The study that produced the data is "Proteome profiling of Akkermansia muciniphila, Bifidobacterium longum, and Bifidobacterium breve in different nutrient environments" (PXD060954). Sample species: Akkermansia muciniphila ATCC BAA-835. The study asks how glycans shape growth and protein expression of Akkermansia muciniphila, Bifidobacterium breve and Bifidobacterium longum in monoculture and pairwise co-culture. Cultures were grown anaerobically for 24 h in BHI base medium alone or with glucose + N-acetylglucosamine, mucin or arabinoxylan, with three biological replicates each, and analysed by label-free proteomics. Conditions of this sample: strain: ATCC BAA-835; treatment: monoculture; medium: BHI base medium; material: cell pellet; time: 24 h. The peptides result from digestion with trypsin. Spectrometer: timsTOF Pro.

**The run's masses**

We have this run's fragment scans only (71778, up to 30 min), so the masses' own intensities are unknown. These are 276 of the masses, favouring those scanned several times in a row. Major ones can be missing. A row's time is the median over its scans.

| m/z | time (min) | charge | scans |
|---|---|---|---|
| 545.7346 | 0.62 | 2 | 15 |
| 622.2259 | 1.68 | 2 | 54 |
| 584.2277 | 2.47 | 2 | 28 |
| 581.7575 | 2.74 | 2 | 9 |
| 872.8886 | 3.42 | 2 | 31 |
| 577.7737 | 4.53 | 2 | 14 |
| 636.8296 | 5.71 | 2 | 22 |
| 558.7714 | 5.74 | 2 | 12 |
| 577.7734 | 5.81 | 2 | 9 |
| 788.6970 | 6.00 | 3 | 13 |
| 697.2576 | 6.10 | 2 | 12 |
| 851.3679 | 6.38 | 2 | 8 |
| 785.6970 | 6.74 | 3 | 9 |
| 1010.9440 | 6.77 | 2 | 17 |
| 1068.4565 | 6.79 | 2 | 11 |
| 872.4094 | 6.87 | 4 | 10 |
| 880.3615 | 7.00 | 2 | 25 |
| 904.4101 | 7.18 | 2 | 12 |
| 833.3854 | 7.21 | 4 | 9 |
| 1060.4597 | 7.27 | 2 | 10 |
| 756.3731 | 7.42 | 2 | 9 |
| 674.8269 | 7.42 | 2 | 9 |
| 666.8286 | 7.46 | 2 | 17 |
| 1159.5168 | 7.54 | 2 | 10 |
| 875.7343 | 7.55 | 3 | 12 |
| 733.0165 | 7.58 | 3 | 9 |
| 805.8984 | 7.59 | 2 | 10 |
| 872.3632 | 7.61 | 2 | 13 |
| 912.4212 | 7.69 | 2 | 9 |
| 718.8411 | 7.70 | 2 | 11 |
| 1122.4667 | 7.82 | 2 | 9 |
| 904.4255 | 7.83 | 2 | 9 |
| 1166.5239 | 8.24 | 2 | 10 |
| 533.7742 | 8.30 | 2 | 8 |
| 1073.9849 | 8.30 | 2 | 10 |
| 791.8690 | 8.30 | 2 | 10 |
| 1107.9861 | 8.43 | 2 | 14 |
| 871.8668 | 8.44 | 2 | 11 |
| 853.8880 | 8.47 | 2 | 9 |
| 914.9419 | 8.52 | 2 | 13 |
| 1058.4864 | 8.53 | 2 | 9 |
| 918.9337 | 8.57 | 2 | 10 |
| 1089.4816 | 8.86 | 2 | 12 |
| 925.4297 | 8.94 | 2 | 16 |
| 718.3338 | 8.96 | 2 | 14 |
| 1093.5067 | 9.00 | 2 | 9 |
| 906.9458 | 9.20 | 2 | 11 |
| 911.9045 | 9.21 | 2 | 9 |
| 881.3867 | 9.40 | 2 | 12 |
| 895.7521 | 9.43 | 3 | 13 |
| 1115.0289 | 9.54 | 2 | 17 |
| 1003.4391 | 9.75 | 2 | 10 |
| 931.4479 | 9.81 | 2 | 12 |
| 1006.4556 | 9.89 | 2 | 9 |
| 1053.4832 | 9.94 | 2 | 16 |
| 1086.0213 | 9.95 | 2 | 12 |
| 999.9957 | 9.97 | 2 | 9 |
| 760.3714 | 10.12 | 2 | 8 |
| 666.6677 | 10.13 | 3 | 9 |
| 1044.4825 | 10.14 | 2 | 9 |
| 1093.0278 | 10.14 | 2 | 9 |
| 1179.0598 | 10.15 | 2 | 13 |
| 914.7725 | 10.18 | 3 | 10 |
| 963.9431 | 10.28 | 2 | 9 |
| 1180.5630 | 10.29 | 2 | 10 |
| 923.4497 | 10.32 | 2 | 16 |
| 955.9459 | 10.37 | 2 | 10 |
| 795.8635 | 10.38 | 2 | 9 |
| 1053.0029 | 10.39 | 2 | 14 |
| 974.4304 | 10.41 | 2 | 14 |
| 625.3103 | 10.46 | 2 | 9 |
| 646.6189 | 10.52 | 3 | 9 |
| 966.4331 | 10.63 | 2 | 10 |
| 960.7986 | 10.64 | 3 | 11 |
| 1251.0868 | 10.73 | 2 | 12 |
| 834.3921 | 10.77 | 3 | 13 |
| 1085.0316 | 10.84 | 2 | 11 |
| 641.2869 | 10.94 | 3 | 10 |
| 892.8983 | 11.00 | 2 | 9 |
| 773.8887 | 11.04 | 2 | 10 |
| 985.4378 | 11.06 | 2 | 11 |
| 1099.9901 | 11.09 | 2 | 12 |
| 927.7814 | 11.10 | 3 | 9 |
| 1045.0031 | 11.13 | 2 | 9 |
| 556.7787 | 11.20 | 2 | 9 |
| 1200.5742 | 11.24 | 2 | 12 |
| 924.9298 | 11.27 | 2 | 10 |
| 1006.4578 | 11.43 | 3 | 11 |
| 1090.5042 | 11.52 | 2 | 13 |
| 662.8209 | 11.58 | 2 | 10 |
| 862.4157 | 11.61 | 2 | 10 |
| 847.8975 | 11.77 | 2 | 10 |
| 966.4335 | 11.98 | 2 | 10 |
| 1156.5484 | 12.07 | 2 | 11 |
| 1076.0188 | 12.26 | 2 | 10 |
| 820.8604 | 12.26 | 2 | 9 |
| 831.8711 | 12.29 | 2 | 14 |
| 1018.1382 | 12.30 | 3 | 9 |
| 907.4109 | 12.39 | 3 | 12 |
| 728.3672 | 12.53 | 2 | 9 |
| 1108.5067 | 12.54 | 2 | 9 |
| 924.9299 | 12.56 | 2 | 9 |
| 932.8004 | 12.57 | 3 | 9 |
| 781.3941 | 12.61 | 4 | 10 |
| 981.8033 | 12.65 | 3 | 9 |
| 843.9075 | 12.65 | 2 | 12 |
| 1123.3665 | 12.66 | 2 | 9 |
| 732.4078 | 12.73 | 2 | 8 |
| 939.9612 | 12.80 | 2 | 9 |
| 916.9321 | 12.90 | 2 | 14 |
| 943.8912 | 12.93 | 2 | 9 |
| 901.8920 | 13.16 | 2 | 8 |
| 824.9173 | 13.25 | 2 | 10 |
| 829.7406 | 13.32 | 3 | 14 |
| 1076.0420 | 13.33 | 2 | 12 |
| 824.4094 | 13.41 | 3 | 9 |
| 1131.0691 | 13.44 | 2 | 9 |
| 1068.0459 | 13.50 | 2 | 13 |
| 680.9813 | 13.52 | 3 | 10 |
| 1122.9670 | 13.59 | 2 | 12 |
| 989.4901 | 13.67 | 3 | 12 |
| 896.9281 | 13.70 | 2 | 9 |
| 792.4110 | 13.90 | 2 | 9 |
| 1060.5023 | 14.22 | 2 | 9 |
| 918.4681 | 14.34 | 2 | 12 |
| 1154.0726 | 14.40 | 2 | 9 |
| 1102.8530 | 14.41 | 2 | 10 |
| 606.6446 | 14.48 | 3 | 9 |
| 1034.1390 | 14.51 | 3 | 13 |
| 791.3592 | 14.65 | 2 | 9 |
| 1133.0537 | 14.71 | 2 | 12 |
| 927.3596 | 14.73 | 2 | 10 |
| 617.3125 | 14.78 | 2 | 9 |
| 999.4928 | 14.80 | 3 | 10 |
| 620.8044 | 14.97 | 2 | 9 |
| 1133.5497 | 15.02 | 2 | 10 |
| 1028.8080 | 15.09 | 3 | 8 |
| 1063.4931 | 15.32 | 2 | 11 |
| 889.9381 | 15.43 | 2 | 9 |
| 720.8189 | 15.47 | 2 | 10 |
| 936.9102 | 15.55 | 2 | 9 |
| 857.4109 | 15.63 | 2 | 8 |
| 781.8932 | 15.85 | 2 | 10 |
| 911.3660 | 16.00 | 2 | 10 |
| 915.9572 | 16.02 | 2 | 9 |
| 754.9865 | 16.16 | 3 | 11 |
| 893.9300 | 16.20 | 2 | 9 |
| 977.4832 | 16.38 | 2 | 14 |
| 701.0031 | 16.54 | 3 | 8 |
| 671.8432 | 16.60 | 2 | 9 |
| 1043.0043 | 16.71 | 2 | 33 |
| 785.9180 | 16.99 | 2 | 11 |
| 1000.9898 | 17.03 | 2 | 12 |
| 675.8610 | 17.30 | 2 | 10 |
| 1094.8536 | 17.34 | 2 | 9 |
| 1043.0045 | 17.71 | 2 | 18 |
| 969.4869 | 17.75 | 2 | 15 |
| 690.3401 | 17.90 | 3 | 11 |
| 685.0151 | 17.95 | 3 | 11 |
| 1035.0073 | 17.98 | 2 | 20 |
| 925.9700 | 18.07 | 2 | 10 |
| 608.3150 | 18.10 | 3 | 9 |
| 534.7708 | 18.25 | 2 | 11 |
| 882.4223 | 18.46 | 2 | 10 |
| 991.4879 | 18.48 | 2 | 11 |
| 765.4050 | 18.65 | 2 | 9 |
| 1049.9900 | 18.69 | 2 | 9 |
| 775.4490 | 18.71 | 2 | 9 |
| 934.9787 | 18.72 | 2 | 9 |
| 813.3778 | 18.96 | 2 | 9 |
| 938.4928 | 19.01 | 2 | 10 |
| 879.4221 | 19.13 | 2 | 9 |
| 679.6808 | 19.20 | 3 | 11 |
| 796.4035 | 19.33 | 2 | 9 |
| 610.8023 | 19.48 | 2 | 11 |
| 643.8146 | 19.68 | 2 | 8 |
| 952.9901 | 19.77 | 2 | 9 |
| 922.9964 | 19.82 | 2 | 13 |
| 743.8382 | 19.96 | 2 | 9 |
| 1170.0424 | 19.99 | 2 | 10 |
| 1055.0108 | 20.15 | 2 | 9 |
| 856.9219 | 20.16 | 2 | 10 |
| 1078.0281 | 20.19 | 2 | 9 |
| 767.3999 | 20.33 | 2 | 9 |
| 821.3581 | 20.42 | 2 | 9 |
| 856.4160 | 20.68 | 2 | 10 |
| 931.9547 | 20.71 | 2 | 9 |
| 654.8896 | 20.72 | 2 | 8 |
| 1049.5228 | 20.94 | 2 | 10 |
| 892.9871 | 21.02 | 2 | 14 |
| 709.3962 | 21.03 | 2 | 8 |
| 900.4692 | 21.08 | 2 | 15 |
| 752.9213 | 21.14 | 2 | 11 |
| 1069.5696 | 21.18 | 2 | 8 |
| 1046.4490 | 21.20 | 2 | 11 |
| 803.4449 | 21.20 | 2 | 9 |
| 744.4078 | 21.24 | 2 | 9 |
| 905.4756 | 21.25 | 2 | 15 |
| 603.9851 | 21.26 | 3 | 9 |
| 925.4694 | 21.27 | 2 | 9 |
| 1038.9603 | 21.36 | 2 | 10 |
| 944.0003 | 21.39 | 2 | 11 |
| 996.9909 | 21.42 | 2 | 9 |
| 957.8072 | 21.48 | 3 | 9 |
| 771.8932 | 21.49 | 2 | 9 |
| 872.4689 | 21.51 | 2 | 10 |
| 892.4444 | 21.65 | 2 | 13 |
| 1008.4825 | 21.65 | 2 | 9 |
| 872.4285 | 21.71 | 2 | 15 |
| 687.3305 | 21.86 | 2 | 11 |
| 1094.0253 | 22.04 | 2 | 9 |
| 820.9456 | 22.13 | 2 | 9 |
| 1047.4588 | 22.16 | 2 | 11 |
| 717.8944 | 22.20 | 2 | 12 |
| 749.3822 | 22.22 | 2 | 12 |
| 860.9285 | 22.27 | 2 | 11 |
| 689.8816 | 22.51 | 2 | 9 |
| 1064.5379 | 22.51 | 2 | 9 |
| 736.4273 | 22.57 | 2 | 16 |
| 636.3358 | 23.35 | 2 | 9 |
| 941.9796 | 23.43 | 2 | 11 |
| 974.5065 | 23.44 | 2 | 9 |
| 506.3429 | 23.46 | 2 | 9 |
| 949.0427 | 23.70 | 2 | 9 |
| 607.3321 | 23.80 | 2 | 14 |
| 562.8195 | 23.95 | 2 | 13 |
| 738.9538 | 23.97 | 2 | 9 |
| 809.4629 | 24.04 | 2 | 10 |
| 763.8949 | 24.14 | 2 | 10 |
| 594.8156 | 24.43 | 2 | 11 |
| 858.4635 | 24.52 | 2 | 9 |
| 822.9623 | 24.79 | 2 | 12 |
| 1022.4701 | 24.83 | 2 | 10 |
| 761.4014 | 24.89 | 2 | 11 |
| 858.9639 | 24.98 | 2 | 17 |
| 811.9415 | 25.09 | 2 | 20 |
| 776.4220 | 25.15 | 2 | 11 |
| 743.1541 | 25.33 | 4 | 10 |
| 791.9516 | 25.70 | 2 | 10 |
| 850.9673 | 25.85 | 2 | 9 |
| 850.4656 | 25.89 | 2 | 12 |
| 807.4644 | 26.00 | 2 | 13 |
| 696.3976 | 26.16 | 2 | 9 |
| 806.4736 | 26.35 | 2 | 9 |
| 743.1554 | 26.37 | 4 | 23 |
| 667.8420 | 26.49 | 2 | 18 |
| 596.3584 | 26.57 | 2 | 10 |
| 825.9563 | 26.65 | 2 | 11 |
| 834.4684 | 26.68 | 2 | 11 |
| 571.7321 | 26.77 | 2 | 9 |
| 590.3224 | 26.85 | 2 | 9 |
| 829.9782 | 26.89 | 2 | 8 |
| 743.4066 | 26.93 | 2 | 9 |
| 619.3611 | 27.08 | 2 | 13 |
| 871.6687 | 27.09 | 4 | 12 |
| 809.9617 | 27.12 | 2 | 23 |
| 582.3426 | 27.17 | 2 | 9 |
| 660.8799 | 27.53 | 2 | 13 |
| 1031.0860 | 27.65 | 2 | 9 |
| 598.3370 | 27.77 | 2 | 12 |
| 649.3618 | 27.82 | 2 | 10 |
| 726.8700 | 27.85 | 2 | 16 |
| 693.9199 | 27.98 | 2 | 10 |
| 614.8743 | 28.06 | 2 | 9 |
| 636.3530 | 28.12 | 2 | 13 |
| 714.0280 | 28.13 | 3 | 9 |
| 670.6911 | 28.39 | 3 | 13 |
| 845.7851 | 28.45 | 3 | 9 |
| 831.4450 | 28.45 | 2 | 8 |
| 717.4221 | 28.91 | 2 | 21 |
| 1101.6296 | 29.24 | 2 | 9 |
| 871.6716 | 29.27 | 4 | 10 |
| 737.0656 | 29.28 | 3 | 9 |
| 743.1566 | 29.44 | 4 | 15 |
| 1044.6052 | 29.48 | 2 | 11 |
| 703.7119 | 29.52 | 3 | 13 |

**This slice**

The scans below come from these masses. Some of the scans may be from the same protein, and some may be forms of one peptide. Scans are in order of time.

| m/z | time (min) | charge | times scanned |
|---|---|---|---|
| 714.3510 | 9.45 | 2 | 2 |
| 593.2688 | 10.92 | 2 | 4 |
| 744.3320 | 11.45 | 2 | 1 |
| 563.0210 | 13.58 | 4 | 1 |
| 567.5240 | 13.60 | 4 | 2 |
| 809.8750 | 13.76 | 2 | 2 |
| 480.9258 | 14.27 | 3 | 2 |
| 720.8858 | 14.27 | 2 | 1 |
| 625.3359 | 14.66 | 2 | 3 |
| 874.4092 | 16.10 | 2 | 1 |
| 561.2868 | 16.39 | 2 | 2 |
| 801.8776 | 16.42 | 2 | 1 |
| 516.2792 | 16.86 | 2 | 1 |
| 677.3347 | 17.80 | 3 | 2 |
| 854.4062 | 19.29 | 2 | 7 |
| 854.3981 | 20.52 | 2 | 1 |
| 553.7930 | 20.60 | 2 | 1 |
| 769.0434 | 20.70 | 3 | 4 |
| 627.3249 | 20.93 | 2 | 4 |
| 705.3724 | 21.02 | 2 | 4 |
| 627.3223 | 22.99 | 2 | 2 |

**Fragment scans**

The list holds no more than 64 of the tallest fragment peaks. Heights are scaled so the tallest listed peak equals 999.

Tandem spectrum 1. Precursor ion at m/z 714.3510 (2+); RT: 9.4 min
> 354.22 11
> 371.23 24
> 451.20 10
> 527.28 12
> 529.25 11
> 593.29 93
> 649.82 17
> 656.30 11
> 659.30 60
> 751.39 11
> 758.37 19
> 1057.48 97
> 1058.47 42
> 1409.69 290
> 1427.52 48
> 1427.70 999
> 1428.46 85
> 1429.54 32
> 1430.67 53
Fragment matches: 1427.70 [p+]; 1057.48 [y9+]; 593.29 [y10++]; 659.30 [y5+]; 371.23 [b3+]; 758.37 [y6+]; 649.82 [y11++]; 751.39 [b7-H2O+]; 529.25 [y9++]
Match: EIKPSDVPEEER
Probability correct: 0.90
Protein: succinate dehydrogenase (Amuc_0985, B2UQS9)

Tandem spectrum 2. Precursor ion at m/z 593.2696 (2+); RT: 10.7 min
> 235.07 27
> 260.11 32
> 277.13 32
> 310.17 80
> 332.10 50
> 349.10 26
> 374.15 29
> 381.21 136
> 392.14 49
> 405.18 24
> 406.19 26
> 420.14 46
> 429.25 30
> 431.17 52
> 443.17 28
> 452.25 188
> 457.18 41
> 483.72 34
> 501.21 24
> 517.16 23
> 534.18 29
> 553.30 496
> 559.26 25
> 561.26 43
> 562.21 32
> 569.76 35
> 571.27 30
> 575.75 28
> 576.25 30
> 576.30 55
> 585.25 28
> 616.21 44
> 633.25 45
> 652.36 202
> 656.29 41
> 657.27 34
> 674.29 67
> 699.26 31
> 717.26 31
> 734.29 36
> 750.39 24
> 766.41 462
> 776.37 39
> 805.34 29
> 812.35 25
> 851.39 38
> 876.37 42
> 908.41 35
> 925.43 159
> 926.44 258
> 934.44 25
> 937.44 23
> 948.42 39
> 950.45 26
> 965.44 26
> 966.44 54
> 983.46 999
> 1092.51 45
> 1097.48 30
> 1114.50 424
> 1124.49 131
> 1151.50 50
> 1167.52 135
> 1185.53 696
Fragment matches: 983.46 [y9+]; 1185.53 [p+]; 553.30 [y5+]; 766.41 [y7+]; 1114.50 [y10+]; 926.44 [y8+]; 652.36 [y6+]; 452.25 [y4+]; 381.21 [y3+]; 310.17 [y2+]; 966.44 [y9-NH3+]; 431.17 [internal GC(cam)NV]; 332.10 [internal GC(cam)N]; 392.14 [a4+]; 420.14 [b4+]; 633.25 [b6+]; 876.37 [b9+]; 734.29 [b7+]; 483.72 [y9-NH3++]; 1097.48 [y10-NH3+]; 805.34 [b8+]; 534.18 [b5+]; 349.10 [internal MGC(cam)]; 517.16 [b5-NH3+]
Match: AMGC(cam)NVTAAYK
Probability correct: 0.99
Protein: succinate dehydrogenase (Amuc_0985, B2UQS9)

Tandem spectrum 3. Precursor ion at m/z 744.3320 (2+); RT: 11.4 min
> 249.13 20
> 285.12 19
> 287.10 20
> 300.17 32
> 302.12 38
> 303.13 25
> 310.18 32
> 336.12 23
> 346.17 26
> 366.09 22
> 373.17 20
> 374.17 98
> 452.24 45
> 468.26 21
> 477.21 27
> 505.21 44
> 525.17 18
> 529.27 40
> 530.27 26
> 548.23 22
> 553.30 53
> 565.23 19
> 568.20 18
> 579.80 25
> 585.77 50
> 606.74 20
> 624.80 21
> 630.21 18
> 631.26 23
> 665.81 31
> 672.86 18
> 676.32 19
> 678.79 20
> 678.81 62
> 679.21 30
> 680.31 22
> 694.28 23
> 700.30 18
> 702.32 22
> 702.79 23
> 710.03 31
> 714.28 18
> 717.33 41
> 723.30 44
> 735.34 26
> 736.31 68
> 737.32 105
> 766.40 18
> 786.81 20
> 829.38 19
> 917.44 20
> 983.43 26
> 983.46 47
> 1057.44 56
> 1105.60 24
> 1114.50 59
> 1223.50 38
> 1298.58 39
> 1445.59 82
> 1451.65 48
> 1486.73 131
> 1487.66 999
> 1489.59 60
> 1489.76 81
Relative to scan 2, the neutral mass is about 302.12 Da heavier. Recurring here: scan 2's y2+, y4+, y5+, y7+, y9+ and y10+.
Fragment matches: 1487.66 [p+]; 374.17 [b4+]; 1114.50 [y10+]; 553.30 [y5+]; 983.46 [y9+]; 452.24 [y4+]; 505.21 [b5+]; 310.18 [y2+]; 346.17 [a4+]; 735.34 [p-H2O++]; 303.13 [b3+]; 285.12 [b3-H2O+]; 766.40 [y7+]
Match: STNAMGC(cam)NVTAAYK
Probability correct: 0.90
Protein: succinate dehydrogenase (Amuc_0985, B2UQS9)

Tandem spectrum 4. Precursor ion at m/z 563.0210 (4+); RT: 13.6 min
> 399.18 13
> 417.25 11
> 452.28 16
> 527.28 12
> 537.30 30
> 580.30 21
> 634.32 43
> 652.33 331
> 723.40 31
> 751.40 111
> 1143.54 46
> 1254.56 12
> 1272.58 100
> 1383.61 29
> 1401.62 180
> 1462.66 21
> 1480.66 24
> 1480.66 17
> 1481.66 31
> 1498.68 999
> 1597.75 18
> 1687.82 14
Fragment matches: 1498.68 [y11+]; 652.33 [b6+]; 1401.62 [y10+]; 751.40 [b7+]; 1272.58 [y9+]; 1143.54 [y8+]; 634.32 [b6-H2O+]; 1481.66 [y11-NH3+]; 723.40 [a7+]; 537.30 [b5+]; 1383.61 [y10-H2O+]; 580.30 [y4+]; 1597.75 [y12+]; 1480.66 [y11-H2O+]; 399.18 [internal PSDV]; 1254.56 [y9-H2O+]; 417.25 [y3+]
Match: (pyro)-EIKPSDVPEEERDYYLER
Probability correct: 0.40
Protein: succinate dehydrogenase (Amuc_0985, B2UQS9), if the peptide is right

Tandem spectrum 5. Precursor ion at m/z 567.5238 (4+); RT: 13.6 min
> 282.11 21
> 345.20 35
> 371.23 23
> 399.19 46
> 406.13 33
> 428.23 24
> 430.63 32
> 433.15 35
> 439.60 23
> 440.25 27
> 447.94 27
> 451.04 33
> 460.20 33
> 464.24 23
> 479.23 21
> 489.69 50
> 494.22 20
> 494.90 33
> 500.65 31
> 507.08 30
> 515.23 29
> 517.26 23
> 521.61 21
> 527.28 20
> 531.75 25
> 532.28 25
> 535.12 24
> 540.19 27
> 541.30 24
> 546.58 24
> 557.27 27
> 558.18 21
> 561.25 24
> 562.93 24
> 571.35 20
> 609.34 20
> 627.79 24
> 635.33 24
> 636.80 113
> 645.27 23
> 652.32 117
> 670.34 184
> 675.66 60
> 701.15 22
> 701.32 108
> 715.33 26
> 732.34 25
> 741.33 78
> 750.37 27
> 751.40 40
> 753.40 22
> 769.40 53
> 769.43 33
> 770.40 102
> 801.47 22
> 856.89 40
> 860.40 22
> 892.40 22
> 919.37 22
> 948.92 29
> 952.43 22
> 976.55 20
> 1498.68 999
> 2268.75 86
Fragment matches: 1498.68 [y11+]; 670.34 [b6+]; 636.80 [y9++]; 701.32 [y10++]; 741.33 [y11-NH3++]; 675.66 [y16+++]; 769.40 [b7+]; 399.19 [internal PSDV]; 856.89 [y13++]; 751.40 [b7-H2O+]; 627.79 [y9-H2O++]; 371.23 [b3+]
Match: EIKPSDVPEEERDYYLER
Probability correct: 0.90
Protein: succinate dehydrogenase (Amuc_0985, B2UQS9)

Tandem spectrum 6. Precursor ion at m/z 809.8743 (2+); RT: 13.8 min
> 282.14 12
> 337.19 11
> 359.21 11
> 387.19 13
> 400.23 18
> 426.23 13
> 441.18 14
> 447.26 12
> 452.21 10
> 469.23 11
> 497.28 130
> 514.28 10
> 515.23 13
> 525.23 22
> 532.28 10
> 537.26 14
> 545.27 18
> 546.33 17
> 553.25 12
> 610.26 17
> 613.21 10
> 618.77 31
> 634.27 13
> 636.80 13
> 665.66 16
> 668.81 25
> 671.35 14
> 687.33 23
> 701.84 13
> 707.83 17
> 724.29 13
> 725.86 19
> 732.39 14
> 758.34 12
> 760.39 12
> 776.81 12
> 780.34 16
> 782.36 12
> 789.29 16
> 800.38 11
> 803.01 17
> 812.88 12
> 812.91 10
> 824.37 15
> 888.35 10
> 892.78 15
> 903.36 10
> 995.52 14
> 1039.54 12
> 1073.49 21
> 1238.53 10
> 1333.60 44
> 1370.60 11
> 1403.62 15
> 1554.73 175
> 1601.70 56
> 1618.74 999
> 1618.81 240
Fragment matches: 1618.74 [p+]; 789.29 [b6+]; 824.37 [b7-CH4SO+]; 387.19 [y4-NH3+]; 888.35 [b7+]
Match: HEM(ox)M(ox)DLVLVDGEAK
Probability correct: 0.60
Protein: succinate dehydrogenase (Amuc_0985, B2UQS9), if the peptide is right

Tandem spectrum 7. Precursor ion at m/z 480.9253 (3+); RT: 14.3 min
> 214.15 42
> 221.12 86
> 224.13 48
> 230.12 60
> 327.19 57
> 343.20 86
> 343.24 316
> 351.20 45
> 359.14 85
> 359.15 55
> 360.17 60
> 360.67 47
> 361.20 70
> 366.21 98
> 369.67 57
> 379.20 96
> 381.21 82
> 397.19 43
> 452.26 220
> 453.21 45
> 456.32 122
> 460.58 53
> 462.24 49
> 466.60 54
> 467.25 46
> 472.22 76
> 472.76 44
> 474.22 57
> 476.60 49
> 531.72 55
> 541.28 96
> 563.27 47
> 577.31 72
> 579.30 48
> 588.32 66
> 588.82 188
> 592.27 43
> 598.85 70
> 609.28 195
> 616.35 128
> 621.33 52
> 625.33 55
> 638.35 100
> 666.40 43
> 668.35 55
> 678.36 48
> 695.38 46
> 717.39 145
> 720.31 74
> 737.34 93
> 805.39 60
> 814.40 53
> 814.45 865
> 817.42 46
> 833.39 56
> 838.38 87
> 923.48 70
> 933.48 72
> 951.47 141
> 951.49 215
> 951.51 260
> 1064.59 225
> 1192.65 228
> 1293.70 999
Fragment matches: 1293.70 [y11+]; 814.45 [y7+]; 343.24 [y3+]; 951.51 [y8+]; 1192.65 [y10+]; 1064.59 [y9+]; 717.39 [y6+]; 616.35 [y5+]; 456.32 [y4+]; 638.35 [y11-H2O++]; 221.12 [a2+]; 359.14 [internal PTC(cam)]; 472.22 [internal PTC(cam)I]; 933.48 [y8-H2O+]; 588.32 [y10-NH3++]; 668.35 [internal PTC(cam)IPV]; 467.25 [y8-H2O++]
Match: FTQIHPTC(cam)IPVK
Probability correct: 0.99
Protein: succinate dehydrogenase (Amuc_0985, B2UQS9)

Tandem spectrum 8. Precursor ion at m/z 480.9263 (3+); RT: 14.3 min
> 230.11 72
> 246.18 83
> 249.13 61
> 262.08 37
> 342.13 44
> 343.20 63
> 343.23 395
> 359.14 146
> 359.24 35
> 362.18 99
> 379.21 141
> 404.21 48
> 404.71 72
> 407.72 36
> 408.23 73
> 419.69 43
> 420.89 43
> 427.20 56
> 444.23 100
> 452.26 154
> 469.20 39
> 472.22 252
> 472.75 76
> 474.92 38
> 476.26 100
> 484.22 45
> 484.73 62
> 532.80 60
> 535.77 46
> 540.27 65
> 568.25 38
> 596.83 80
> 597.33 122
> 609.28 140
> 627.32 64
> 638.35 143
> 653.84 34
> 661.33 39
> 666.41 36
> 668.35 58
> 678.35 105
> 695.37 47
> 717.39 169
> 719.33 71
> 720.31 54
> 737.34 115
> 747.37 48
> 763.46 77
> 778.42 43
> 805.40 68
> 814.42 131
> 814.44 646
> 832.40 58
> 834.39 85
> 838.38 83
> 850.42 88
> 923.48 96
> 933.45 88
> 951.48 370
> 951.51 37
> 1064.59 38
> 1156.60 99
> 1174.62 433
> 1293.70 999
The same precursor as scan 7 and at about the same time. Recurring here: that scan's y3+, y6+, y7+, y8+, y9+ and y11+.
Fragment matches: 1293.70 [y11+]; 814.44 [y7+]; 1174.62 [y10-H2O+]; 343.23 [y3+]; 472.22 [internal PTC(cam)I]; 717.39 [y6+]; 638.35 [y11-H2O++]; 379.21 [internal QIH]; 476.26 [y8++]; 246.18 [y2+]; 596.83 [y10++]; 404.71 [b7-NH3++]; 230.11 [internal TQ]; 627.32 [b5+]; 343.20 [internal TQI]; 249.13 [b2+]; 532.80 [y9++]; 668.35 [internal PTC(cam)IPV]; 404.21 [b7-H2O++]; 484.22 [b8-H2O++]; 474.92 [p-H2O+++]; 1064.59 [y9+]; 951.51 [y8+]; 262.08 [internal TC(cam)]; 407.72 [y7++]
Match: FTQIHPTC(cam)IPVK
Probability correct: 0.99
Protein: succinate dehydrogenase (Amuc_0985, B2UQS9)

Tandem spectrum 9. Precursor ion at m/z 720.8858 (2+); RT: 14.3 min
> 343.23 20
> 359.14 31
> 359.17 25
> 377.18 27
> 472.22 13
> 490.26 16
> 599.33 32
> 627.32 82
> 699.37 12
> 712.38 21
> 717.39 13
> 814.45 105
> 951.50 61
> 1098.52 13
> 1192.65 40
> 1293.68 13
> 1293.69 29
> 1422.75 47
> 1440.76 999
The same neutral mass as scan 8, in a different charge state and at about the same time. Shared peaks include scan 8's b5+, y3+, y6+, y7+, y8+ and y11+.
Fragment matches: 1440.76 [p+]; 814.45 [y7+]; 627.32 [b5+]; 951.50 [y8+]; 1192.65 [y10+]; 599.33 [y5-NH3+]; 359.14 [internal PTC(cam)]; 1293.69 [y11+]; 377.18 [b3+]; 359.17 [b3-H2O+]; 712.38 [p-NH3++]; 343.23 [y3+]; 490.26 [b4+]; 472.22 [internal PTC(cam)I]; 717.39 [y6+]; 1098.52 [b9+]; 699.37 [y6-H2O+]
Match: FTQIHPTC(cam)IPVK
Probability correct: 0.99
Protein: succinate dehydrogenase (Amuc_0985, B2UQS9)

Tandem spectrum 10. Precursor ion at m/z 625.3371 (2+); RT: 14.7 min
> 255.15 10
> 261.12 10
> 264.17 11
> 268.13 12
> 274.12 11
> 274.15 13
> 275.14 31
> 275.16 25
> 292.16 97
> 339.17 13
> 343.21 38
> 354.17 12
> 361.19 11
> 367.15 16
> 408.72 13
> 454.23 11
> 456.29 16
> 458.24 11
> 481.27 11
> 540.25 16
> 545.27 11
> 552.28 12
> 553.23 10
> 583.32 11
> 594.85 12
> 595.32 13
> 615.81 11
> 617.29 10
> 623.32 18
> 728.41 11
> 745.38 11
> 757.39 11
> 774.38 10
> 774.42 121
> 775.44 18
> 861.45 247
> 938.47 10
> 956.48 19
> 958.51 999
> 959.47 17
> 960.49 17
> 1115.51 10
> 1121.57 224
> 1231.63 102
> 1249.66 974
Fragment matches: 958.51 [y9+]; 1249.66 [p+]; 861.45 [y8+]; 1121.57 [y10+]; 774.42 [y7+]; 292.16 [b2+]; 343.21 [y3+]; 275.14 [b2-NH3+]; 623.32 [b5+]; 960.49 [b9-H2O+]; 456.29 [y4+]; 274.15 [b2-H2O+]; 595.32 [a5+]; 552.28 [y10-H2O++]; 264.17 [a2+]; 458.24 [b4-H2O+]; 757.39 [y7-NH3+]; 255.15 [y2-NH3+]; 261.12 [internal YP]
Match: KYPSFGNLAPR
Probability correct: 0.99
Protein: succinate dehydrogenase (Amuc_0985, B2UQS9)

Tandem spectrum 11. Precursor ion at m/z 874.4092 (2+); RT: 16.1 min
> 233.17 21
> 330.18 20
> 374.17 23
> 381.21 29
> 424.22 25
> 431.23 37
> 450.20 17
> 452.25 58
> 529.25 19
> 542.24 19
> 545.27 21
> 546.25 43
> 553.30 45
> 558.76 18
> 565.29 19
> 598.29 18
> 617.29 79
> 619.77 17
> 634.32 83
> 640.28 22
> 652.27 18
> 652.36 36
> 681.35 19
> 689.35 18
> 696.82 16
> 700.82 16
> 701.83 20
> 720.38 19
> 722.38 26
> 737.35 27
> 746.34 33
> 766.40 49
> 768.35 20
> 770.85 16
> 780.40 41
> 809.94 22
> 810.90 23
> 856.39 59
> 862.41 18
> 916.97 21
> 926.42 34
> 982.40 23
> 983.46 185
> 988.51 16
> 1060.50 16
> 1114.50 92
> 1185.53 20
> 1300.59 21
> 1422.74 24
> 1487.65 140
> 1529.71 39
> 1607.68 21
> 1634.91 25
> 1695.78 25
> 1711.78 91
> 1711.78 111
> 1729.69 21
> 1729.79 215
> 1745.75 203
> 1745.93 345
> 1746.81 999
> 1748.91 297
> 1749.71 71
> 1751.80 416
Compared with scan 3, this peptide measures about 260.15 Da heavier. Shared peaks include scan 3's y4+, y5+, y7+, y9+ and y10+. Moved by the same mass: that scan's b4+ to 634.32 (b6+ here).
Fragment matches: 983.46 [y9+]; 1487.65 [y14+]; 1114.50 [y10+]; 634.32 [b6+]; 617.29 [b6-NH3+]; 452.25 [y4+]; 766.40 [y7+]; 553.30 [y5+]; 546.25 [b5-NH3+]; 431.23 [b4-H2O+]; 652.36 [y6+]; 926.42 [y8+]; 381.21 [y3+]; 982.40 [b9+]; 374.17 [internal STNA]; 233.17 [a2+]; 545.27 [b5-H2O+]; 1185.53 [y11+]; 330.18 [b3-H2O+]; 700.82 [y13++]
Match: FLSTNAMGC(cam)NVTAAYK
Probability correct: 0.99
Protein: succinate dehydrogenase (Amuc_0985, B2UQS9)

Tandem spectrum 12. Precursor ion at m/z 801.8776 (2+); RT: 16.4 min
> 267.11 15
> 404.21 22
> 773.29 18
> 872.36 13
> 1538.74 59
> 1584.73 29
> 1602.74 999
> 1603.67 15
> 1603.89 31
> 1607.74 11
Fragment matches: 1602.74 [p+]; 404.21 [y4+]; 773.29 [b6+]; 267.11 [b2+]; 872.36 [b7+]
Match: HEMM(ox)DLVLVDGEAK
Probability correct: 0.50
Close rivals: HEM(ox)MDLVLVDGEAK, probability 0.40
Protein: succinate dehydrogenase (Amuc_0985, B2UQS9)

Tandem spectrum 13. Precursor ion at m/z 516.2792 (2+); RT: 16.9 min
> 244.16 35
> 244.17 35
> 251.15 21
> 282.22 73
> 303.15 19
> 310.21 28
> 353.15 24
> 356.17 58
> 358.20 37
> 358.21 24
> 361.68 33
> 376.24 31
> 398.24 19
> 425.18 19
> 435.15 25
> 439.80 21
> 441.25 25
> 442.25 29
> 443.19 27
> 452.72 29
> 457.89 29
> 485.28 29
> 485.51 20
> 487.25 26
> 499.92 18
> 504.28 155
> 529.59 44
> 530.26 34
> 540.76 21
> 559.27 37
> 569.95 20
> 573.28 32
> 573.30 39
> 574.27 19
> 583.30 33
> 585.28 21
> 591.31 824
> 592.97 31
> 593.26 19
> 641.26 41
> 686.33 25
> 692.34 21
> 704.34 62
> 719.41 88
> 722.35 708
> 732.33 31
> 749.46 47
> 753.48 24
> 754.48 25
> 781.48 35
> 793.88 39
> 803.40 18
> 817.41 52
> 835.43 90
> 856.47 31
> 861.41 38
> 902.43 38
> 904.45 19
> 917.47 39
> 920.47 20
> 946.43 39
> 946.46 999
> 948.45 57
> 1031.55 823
Fragment matches: 591.31 [y5+]; 1031.55 [p+]; 722.35 [y6+]; 504.28 [y4+]; 835.43 [y7+]; 282.22 [a3+]; 704.34 [y6-H2O+]; 817.41 [y7-H2O+]; 573.30 [y5-H2O+]; 361.68 [y6++]; 310.21 [b3+]; 487.25 [y4-NH3+]; 435.15 [internal MSES]; 441.25 [b4+]; 358.21 [y3-NH3+]
Match: LT(-h2o)LMSESLR
Probability correct: 0.85
Protein: succinate dehydrogenase (Amuc_0985, B2UQS9)

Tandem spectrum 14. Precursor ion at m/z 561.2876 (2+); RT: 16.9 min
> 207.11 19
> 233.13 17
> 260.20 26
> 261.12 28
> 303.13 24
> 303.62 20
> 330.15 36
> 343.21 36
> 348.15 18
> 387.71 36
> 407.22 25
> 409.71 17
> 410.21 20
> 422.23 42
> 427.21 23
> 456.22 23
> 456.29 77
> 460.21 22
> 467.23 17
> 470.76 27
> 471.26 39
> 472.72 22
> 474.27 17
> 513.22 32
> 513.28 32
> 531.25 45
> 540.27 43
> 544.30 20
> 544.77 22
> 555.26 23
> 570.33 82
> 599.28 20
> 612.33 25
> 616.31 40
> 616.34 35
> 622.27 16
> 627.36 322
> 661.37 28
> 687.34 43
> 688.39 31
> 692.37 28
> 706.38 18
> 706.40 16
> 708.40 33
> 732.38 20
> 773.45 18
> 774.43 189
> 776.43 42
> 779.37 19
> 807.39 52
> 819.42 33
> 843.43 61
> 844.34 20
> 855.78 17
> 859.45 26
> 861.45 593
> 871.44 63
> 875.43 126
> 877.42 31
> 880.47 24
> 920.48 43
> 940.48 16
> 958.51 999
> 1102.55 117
Against scan 10, the neutral mass is about 128.10 Da lighter. Recurring here: that scan's y3+, y4+, y7+, y8+ and y9+.
Fragment matches: 958.51 [y9+]; 861.45 [y8+]; 627.36 [y6+]; 774.43 [y7+]; 570.33 [y5+]; 456.29 [y4+]; 422.23 [y8-H2O++]; 616.31 [internal PSFGNL]; 343.21 [y3+]; 387.71 [y7++]; 330.15 [b3-H2O+]; 261.12 [b2+]; 470.76 [y9-H2O++]; 779.37 [b7+]; 348.15 [b3+]; 233.13 [a2+]
Match: YPSFGNLAPR
Probability correct: 0.99
Protein: succinate dehydrogenase (Amuc_0985, B2UQS9)

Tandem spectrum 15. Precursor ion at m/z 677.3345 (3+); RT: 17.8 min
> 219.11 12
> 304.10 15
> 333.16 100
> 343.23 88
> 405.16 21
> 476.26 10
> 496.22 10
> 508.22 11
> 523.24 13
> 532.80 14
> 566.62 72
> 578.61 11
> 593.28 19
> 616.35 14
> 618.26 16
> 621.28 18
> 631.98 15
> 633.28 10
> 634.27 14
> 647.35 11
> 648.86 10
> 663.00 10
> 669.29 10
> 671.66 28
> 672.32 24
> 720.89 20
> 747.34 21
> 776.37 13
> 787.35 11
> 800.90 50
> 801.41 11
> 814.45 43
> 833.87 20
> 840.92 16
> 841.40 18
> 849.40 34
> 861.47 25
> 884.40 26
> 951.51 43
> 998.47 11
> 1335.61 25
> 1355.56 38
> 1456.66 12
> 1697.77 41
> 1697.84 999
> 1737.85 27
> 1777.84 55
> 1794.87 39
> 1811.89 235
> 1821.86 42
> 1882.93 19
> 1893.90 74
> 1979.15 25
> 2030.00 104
Compared with scan 8, the neutral mass is about 589.22 Da heavier. Recurring here: that scan's y3+, y7+, y8+, y8++ and y9++. Moved by the same mass: scan 8's y11+ to 1882.93 (y16+ here).
Fragment matches: 1697.84 [y14+]; 1811.89 [y15+]; 2030.00 [p+]; 333.16 [b3+]; 343.23 [y3+]; 566.62 [y14+++]; 800.90 [y13++]; 814.45 [y7+]; 951.51 [y8+]; 1794.87 [y15-NH3+]; 671.66 [p-NH3+++]; 884.40 [b15-NH3++]; 405.16 [internal PC(cam)F]; 747.34 [internal PC(cam)FTQI]; 720.89 [y12++]; 1882.93 [y16+]; 840.92 [y14-NH3++]; 532.80 [y9++]; 634.27 [internal PC(cam)FTQ]; 616.35 [y5+]; 219.11 [b2+]; 647.35 [y11++]; 476.26 [y8++]
Match: FANPC(cam)FTQIHPTC(cam)IPVK
Probability correct: 0.99
Protein: succinate dehydrogenase (Amuc_0985, B2UQS9)

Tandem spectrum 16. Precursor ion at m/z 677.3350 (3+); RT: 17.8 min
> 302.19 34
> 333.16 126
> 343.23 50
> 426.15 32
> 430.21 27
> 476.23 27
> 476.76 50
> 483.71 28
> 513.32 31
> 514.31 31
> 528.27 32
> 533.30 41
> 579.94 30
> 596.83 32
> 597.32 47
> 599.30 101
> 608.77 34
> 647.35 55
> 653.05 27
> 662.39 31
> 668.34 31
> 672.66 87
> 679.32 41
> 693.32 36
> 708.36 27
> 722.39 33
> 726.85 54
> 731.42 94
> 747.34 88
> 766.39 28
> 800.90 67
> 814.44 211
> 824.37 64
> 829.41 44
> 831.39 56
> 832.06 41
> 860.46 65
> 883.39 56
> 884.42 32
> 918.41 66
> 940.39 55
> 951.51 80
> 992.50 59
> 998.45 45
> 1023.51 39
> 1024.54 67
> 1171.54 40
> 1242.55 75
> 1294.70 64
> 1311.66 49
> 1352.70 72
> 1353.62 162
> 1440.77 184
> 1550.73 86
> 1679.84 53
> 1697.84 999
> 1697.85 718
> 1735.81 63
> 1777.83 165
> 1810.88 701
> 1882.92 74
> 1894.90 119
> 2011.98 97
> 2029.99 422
The same precursor as scan 15 and at about the same time. Recurring here: scan 15's b3+, y3+, y7+, y8+, y11++, y13++, y14+ and y16+.
Fragment matches: 1697.85 [y14+]; 2029.99 [p+]; 814.44 [y7+]; 1440.77 [y12+]; 333.16 [b3+]; 747.34 [internal PC(cam)FTQI]; 951.51 [y8+]; 1882.92 [y16+]; 800.90 [y13++]; 647.35 [y11++]; 1679.84 [y14-H2O+]; 343.23 [y3+]; 608.77 [b10++]; 596.83 [y10++]; 884.42 [b15-NH3++]; 668.34 [internal PTC(cam)IPV]; 430.21 [b4+]
Match: FANPC(cam)FTQIHPTC(cam)IPVK
Probability correct: 0.99
Protein: succinate dehydrogenase (Amuc_0985, B2UQS9)

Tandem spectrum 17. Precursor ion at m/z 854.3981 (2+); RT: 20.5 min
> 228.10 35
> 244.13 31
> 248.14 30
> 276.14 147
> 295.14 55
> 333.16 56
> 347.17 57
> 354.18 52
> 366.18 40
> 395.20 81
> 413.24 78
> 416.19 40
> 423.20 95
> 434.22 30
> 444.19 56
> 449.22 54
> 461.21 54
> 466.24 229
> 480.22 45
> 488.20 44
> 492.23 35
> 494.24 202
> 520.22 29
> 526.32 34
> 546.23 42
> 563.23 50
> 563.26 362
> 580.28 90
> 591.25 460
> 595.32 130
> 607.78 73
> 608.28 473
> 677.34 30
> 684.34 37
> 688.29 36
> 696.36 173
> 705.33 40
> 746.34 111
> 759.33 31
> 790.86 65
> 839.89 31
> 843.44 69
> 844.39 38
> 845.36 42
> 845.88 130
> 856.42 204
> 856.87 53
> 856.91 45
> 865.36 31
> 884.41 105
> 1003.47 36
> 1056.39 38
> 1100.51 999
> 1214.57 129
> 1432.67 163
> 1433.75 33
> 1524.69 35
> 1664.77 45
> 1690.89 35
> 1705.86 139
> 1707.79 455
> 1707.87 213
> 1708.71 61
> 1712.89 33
Fragment matches: 1100.51 [y9+]; 608.28 [b6+]; 591.25 [b6-NH3+]; 1707.79 [p+]; 466.24 [a5+]; 494.24 [b5+]; 696.36 [y6+]; 1432.67 [y12+]; 276.14 [b3+]; 845.88 [p-NH3++]; 595.32 [y5+]; 1214.57 [y10+]; 746.34 [b13++]; 423.20 [b4+]; 580.28 [a6+]; 395.20 [a4+]; 607.78 [y10++]; 843.44 [y7+]; 333.16 [internal FAN]; 295.14 [internal FF]; 354.18 [y3+]; 705.33 [b7+]; 366.18 [internal AFF]; 1003.47 [y8+]; 865.36 [b8+]; 248.14 [a3+]; 677.34 [a7+]
Match: GAFFANPC(cam)FTQIHPT
Probability correct: 0.99
Protein: succinate dehydrogenase (Amuc_0985, B2UQS9)

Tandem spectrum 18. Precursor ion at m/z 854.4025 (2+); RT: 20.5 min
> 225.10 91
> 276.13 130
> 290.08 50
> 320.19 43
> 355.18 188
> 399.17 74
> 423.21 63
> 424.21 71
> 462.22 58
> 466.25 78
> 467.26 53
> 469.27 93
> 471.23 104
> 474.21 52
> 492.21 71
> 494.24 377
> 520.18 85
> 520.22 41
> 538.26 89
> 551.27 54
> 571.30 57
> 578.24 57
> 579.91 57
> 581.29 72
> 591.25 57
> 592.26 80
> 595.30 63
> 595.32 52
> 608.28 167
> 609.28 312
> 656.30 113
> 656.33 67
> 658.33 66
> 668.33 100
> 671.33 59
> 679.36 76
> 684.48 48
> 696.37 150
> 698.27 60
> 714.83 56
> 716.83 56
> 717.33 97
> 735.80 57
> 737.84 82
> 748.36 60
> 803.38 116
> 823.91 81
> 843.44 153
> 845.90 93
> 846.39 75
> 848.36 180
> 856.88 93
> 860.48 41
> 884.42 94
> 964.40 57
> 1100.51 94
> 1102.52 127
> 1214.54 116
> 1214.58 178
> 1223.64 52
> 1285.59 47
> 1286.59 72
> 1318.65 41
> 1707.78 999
Same precursor as scan 17 and at about the same time. Recurring here: that scan's b4+, b5+, b6+, y5+, y6+, y7+, y9+ and y10+.
Fragment matches: 494.24 [b5+]; 1214.58 [y10+]; 608.28 [b6+]; 843.44 [y7+]; 696.37 [y6+]; 276.13 [b3+]; 717.33 [y12++ isotope]; 1100.51 [y9+]; 845.90 [p-NH3++]; 737.84 [b13-NH3++]; 466.25 [a5+]; 1286.59 [y11+ isotope]; 423.21 [b4+]; 591.25 [b6-NH3+]; 716.83 [y12++]; 467.26 [y4+]; 595.32 [y5+]; 1285.59 [y11+]
Match: GAFFANPC(cam)FTQIHPT
Probability correct: 0.99
Protein: succinate dehydrogenase (Amuc_0985, B2UQS9)

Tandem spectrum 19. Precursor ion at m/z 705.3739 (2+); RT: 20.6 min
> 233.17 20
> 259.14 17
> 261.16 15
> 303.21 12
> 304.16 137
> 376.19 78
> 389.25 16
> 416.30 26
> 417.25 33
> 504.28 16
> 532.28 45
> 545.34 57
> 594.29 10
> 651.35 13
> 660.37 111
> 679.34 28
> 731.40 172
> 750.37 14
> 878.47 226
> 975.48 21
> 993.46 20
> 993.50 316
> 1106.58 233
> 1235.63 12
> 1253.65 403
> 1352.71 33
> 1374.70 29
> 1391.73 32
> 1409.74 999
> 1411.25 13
Fragment matches: 1409.74 [p+]; 1253.65 [y10+]; 993.50 [y8+]; 1106.58 [y9+]; 878.47 [y7+]; 731.40 [y6+]; 304.16 [b3+]; 660.37 [y5+]; 376.19 [internal FLD]; 545.34 [y4+]; 532.28 [b5+]; 417.25 [b4+]; 1352.71 [y11+]; 679.34 [b6+]; 416.30 [y3+]; 975.48 [y8-H2O+]; 233.17 [internal FL-CO]; 389.25 [a4+]; 504.28 [a5+]; 261.16 [internal FL]; 750.37 [b7+]; 651.35 [a6+]; 303.21 [y2+]; 1235.63 [b11+]
Match: GVFLDFADEIKR
Probability correct: 0.99
Protein: succinate dehydrogenase (Amuc_0985, B2UQS9)

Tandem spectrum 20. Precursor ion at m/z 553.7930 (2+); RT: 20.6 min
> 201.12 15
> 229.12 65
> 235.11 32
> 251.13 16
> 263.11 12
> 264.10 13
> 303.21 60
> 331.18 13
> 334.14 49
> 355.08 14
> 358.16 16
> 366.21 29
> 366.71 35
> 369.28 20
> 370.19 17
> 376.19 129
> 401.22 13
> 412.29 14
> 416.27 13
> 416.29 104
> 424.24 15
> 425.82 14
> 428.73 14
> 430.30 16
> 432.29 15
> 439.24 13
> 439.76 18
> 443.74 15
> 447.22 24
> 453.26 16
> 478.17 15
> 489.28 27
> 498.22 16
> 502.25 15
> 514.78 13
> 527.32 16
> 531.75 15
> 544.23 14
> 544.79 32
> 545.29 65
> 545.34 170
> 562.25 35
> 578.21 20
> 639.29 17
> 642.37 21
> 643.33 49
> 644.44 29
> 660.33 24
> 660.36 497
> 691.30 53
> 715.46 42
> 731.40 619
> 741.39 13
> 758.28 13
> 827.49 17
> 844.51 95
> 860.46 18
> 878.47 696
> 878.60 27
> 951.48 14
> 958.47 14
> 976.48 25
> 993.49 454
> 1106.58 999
Compared with scan 19, the neutral mass is about 303.16 Da lighter. Recurring here: scan 19's y2+, y3+, y4+, y5+, y6+, y7+ and y8+. Shifted by that mass: that scan's b5+ to 229.12 (b2+ here), b6+ to 376.19 (b3+ here), b7+ to 447.22 (b4+ here).
Fragment matches: 1106.58 [p+]; 878.47 [y7+]; 731.40 [y6+]; 660.36 [y5+]; 993.49 [y8+]; 545.34 [y4+]; 376.19 [b3+]; 416.29 [y3+]; 229.12 [b2+]; 545.29 [p-NH3++]; 303.21 [y2+]; 691.30 [b6+]; 334.14 [internal DFA]; 643.33 [y5-NH3+]; 562.25 [b5+]; 544.79 [p-H2O++]; 366.21 [y6++]; 976.48 [y8-NH3+]; 447.22 [b4+]; 642.37 [y5-H2O+]; 860.46 [y7-H2O+]; 527.32 [y4-H2O+]; 201.12 [a2+]; 544.23 [b5-H2O+]
Match: LDFADEIKR
Probability correct: 0.99
Protein: succinate dehydrogenase (Amuc_0985, B2UQS9)

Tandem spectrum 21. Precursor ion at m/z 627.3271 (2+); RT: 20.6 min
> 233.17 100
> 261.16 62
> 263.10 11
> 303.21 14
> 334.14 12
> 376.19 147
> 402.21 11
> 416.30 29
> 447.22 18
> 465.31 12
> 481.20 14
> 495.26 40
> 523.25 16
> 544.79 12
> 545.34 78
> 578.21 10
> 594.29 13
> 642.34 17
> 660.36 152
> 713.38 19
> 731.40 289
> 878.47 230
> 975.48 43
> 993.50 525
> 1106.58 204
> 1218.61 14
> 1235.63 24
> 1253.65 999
Relative to scan 20, the neutral mass is about 147.07 Da heavier. Shared peaks include scan 20's y2+, y3+, y4+, y5+, y6+, y7+ and y8+. Shifted by that mass: that scan's b2+ to 376.19 (b3+ here), b3+ to 523.25 (b4+ here), b4+ to 594.29 (b5+ here).
Fragment matches: 1253.65 [p+]; 993.50 [y8+]; 731.40 [y6+]; 878.47 [y7+]; 1106.58 [y9+]; 660.36 [y5+]; 376.19 [b3+]; 233.17 [a2+]; 545.34 [y4+]; 261.16 [b2+]; 975.48 [y8-H2O+]; 495.26 [a4+]; 416.30 [y3+]; 447.22 [internal LDFA]; 523.25 [b4+]; 303.21 [y2+]; 594.29 [b5+]; 544.79 [y9-H2O++]; 334.14 [internal DFA]; 263.10 [internal DF]
Match: FLDFADEIKR
Probability correct: 0.99
Protein: succinate dehydrogenase (Amuc_0985, B2UQS9)

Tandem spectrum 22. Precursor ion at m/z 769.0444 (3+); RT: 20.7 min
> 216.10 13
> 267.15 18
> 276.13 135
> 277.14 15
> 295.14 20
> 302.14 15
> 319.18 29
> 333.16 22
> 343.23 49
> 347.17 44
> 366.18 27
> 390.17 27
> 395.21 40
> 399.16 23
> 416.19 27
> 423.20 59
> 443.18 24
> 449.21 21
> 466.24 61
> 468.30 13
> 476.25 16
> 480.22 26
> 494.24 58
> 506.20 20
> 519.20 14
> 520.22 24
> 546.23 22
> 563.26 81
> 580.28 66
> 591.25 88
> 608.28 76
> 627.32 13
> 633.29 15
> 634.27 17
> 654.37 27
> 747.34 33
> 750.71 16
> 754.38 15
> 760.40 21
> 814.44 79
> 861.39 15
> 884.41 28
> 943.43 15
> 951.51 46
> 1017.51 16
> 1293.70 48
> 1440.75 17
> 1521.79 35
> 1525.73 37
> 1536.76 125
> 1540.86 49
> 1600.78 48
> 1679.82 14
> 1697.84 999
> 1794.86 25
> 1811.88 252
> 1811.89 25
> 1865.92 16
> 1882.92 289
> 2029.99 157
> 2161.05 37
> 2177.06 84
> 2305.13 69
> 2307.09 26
Against scan 16, this peptide measures about 275.13 Da heavier. The peaks in common include that scan's y3+, y7+, y8+, y12+, y14+ and y16+. Shifted by that mass: that scan's b3+ to 608.28 (b6+ here).
Fragment matches: 1697.84 [y14+]; 1882.92 [y16+]; 2029.99 [y17+]; 276.13 [b3+]; 591.25 [b6-NH3+]; 2177.06 [y18+]; 814.44 [y7+]; 608.28 [b6+]; 580.28 [a6+]; 466.24 [a5+]; 423.20 [b4+]; 494.24 [b5+]; 343.23 [y3+]; 1293.70 [y11+]; 1600.78 [y13+]; 951.51 [y8+]; 395.21 [a4+]; 366.18 [internal AFF]; 480.22 [internal FFAN]; 1811.89 [y15+]; 1794.86 [y15-NH3+]; 333.16 [internal FAN]; 295.14 [internal FF]; 634.27 [internal PC(cam)FTQ]; 1440.75 [y12+]; 1865.92 [y16-NH3+]; 476.25 [y8++]; 1679.82 [y14-H2O+]; 519.20 [internal NPC(cam)F]
Match: GAFFANPC(cam)FTQIHPTC(cam)IPVK
Probability correct: 0.99
Protein: succinate dehydrogenase (Amuc_0985, B2UQS9)

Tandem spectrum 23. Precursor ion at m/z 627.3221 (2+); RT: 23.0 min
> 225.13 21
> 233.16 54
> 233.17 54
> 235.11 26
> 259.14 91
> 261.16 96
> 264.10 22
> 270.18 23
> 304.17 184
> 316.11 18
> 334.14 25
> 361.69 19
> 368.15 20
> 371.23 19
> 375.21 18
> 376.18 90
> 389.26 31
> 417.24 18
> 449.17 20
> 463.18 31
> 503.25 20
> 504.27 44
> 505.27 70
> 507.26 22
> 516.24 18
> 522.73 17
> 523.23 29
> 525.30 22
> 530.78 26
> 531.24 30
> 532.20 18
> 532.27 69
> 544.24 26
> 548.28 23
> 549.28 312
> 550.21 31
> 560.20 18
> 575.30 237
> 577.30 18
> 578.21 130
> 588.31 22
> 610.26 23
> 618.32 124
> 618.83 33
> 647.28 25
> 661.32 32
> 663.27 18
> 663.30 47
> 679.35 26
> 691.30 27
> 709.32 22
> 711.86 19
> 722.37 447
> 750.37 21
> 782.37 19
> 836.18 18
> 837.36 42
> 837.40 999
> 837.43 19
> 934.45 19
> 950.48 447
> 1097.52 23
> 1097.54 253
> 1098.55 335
Compared with scan 19, the neutral mass is about 156.10 Da lighter. Shared peaks include that scan's b3+, b4+, b5+, b6+ and b7+. Moved by the same mass: that scan's y6+ to 575.30 (y5+ here), y7+ to 722.37 (y6+ here), y8+ to 837.40 (y7+ here), y9+ to 950.48 (y8+ here), y10+ to 1097.54 (y9+ here).
Fragment matches: 837.40 [y7+]; 722.37 [y6+]; 950.48 [y8+]; 1098.55 [y9+ isotope]; 549.28 [y9++]; 1097.54 [y9+]; 575.30 [y5+]; 304.17 [b3+]; 618.32 [p-H2O++]; 261.16 [internal FL]; 376.18 [internal FLD]; 532.27 [b5+]; 389.26 [a4+]; 463.18 [internal FADE]; 679.35 [b6+]; 334.14 [internal DFA]; 750.37 [b7+]; 371.23 [y3-H2O+]; 361.69 [y6++]; 417.24 [b4+]; 316.11 [internal ADE]
Match: GVFLDFADEIK
Probability correct: 0.99
Protein: succinate dehydrogenase (Amuc_0985, B2UQS9)

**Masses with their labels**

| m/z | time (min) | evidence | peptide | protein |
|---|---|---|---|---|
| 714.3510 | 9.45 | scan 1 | EIKPSDVPEEER | succinate dehydrogenase (B2UQS9) |
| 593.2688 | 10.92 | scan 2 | AMGC(cam)NVTAAYK | succinate dehydrogenase (B2UQS9) |
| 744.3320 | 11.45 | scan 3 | STNAMGC(cam)NVTAAYK | succinate dehydrogenase (B2UQS9) |
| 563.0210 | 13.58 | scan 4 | (pyro)-EIKPSDVPEEERDYYLER (only a guess) | succinate dehydrogenase (B2UQS9), if the peptide is right |
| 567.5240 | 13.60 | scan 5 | EIKPSDVPEEERDYYLER | succinate dehydrogenase (B2UQS9) |
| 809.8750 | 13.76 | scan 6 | HEM(ox)M(ox)DLVLVDGEAK (uncertain) | succinate dehydrogenase (B2UQS9), if the peptide is right |
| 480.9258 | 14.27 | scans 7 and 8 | FTQIHPTC(cam)IPVK | succinate dehydrogenase (B2UQS9) |
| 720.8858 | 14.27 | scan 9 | FTQIHPTC(cam)IPVK | succinate dehydrogenase (B2UQS9) |
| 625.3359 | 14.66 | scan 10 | KYPSFGNLAPR | succinate dehydrogenase (B2UQS9) |
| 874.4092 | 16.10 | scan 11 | FLSTNAMGC(cam)NVTAAYK | succinate dehydrogenase (B2UQS9) |
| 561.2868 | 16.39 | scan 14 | YPSFGNLAPR | succinate dehydrogenase (B2UQS9) |
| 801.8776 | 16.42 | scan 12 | HEMM(ox)DLVLVDGEAK (site uncertain) | succinate dehydrogenase (B2UQS9) |
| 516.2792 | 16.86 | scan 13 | LT(-h2o)LMSESLR | succinate dehydrogenase (B2UQS9) |
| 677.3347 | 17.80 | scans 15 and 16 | FANPC(cam)FTQIHPTC(cam)IPVK | succinate dehydrogenase (B2UQS9) |
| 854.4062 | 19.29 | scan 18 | GAFFANPC(cam)FTQIHPT | succinate dehydrogenase (B2UQS9) |
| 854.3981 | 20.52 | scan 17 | GAFFANPC(cam)FTQIHPT | succinate dehydrogenase (B2UQS9) |
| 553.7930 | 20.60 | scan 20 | LDFADEIKR | succinate dehydrogenase (B2UQS9) |
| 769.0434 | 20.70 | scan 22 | GAFFANPC(cam)FTQIHPTC(cam)IPVK | succinate dehydrogenase (B2UQS9) |
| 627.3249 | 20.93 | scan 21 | FLDFADEIKR | succinate dehydrogenase (B2UQS9) |
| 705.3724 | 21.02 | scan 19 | GVFLDFADEIKR | succinate dehydrogenase (B2UQS9) |
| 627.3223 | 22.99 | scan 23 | GVFLDFADEIK | succinate dehydrogenase (B2UQS9) |

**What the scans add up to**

- Scans 1, 2, 3, 5, 7, 8, 9, 10, 11, 12, 13, 14, 15, 16, 17, 18, 19, 20, 21, 22 and 23: 17 peptides of succinate dehydrogenase (Amuc_0985, B2UQS9). These scans cover residues 197-210, 242-257, 262-281, 288-296, 317-345 and 368-379 of its 652 residues. Scans 4 and 6 may belong here too.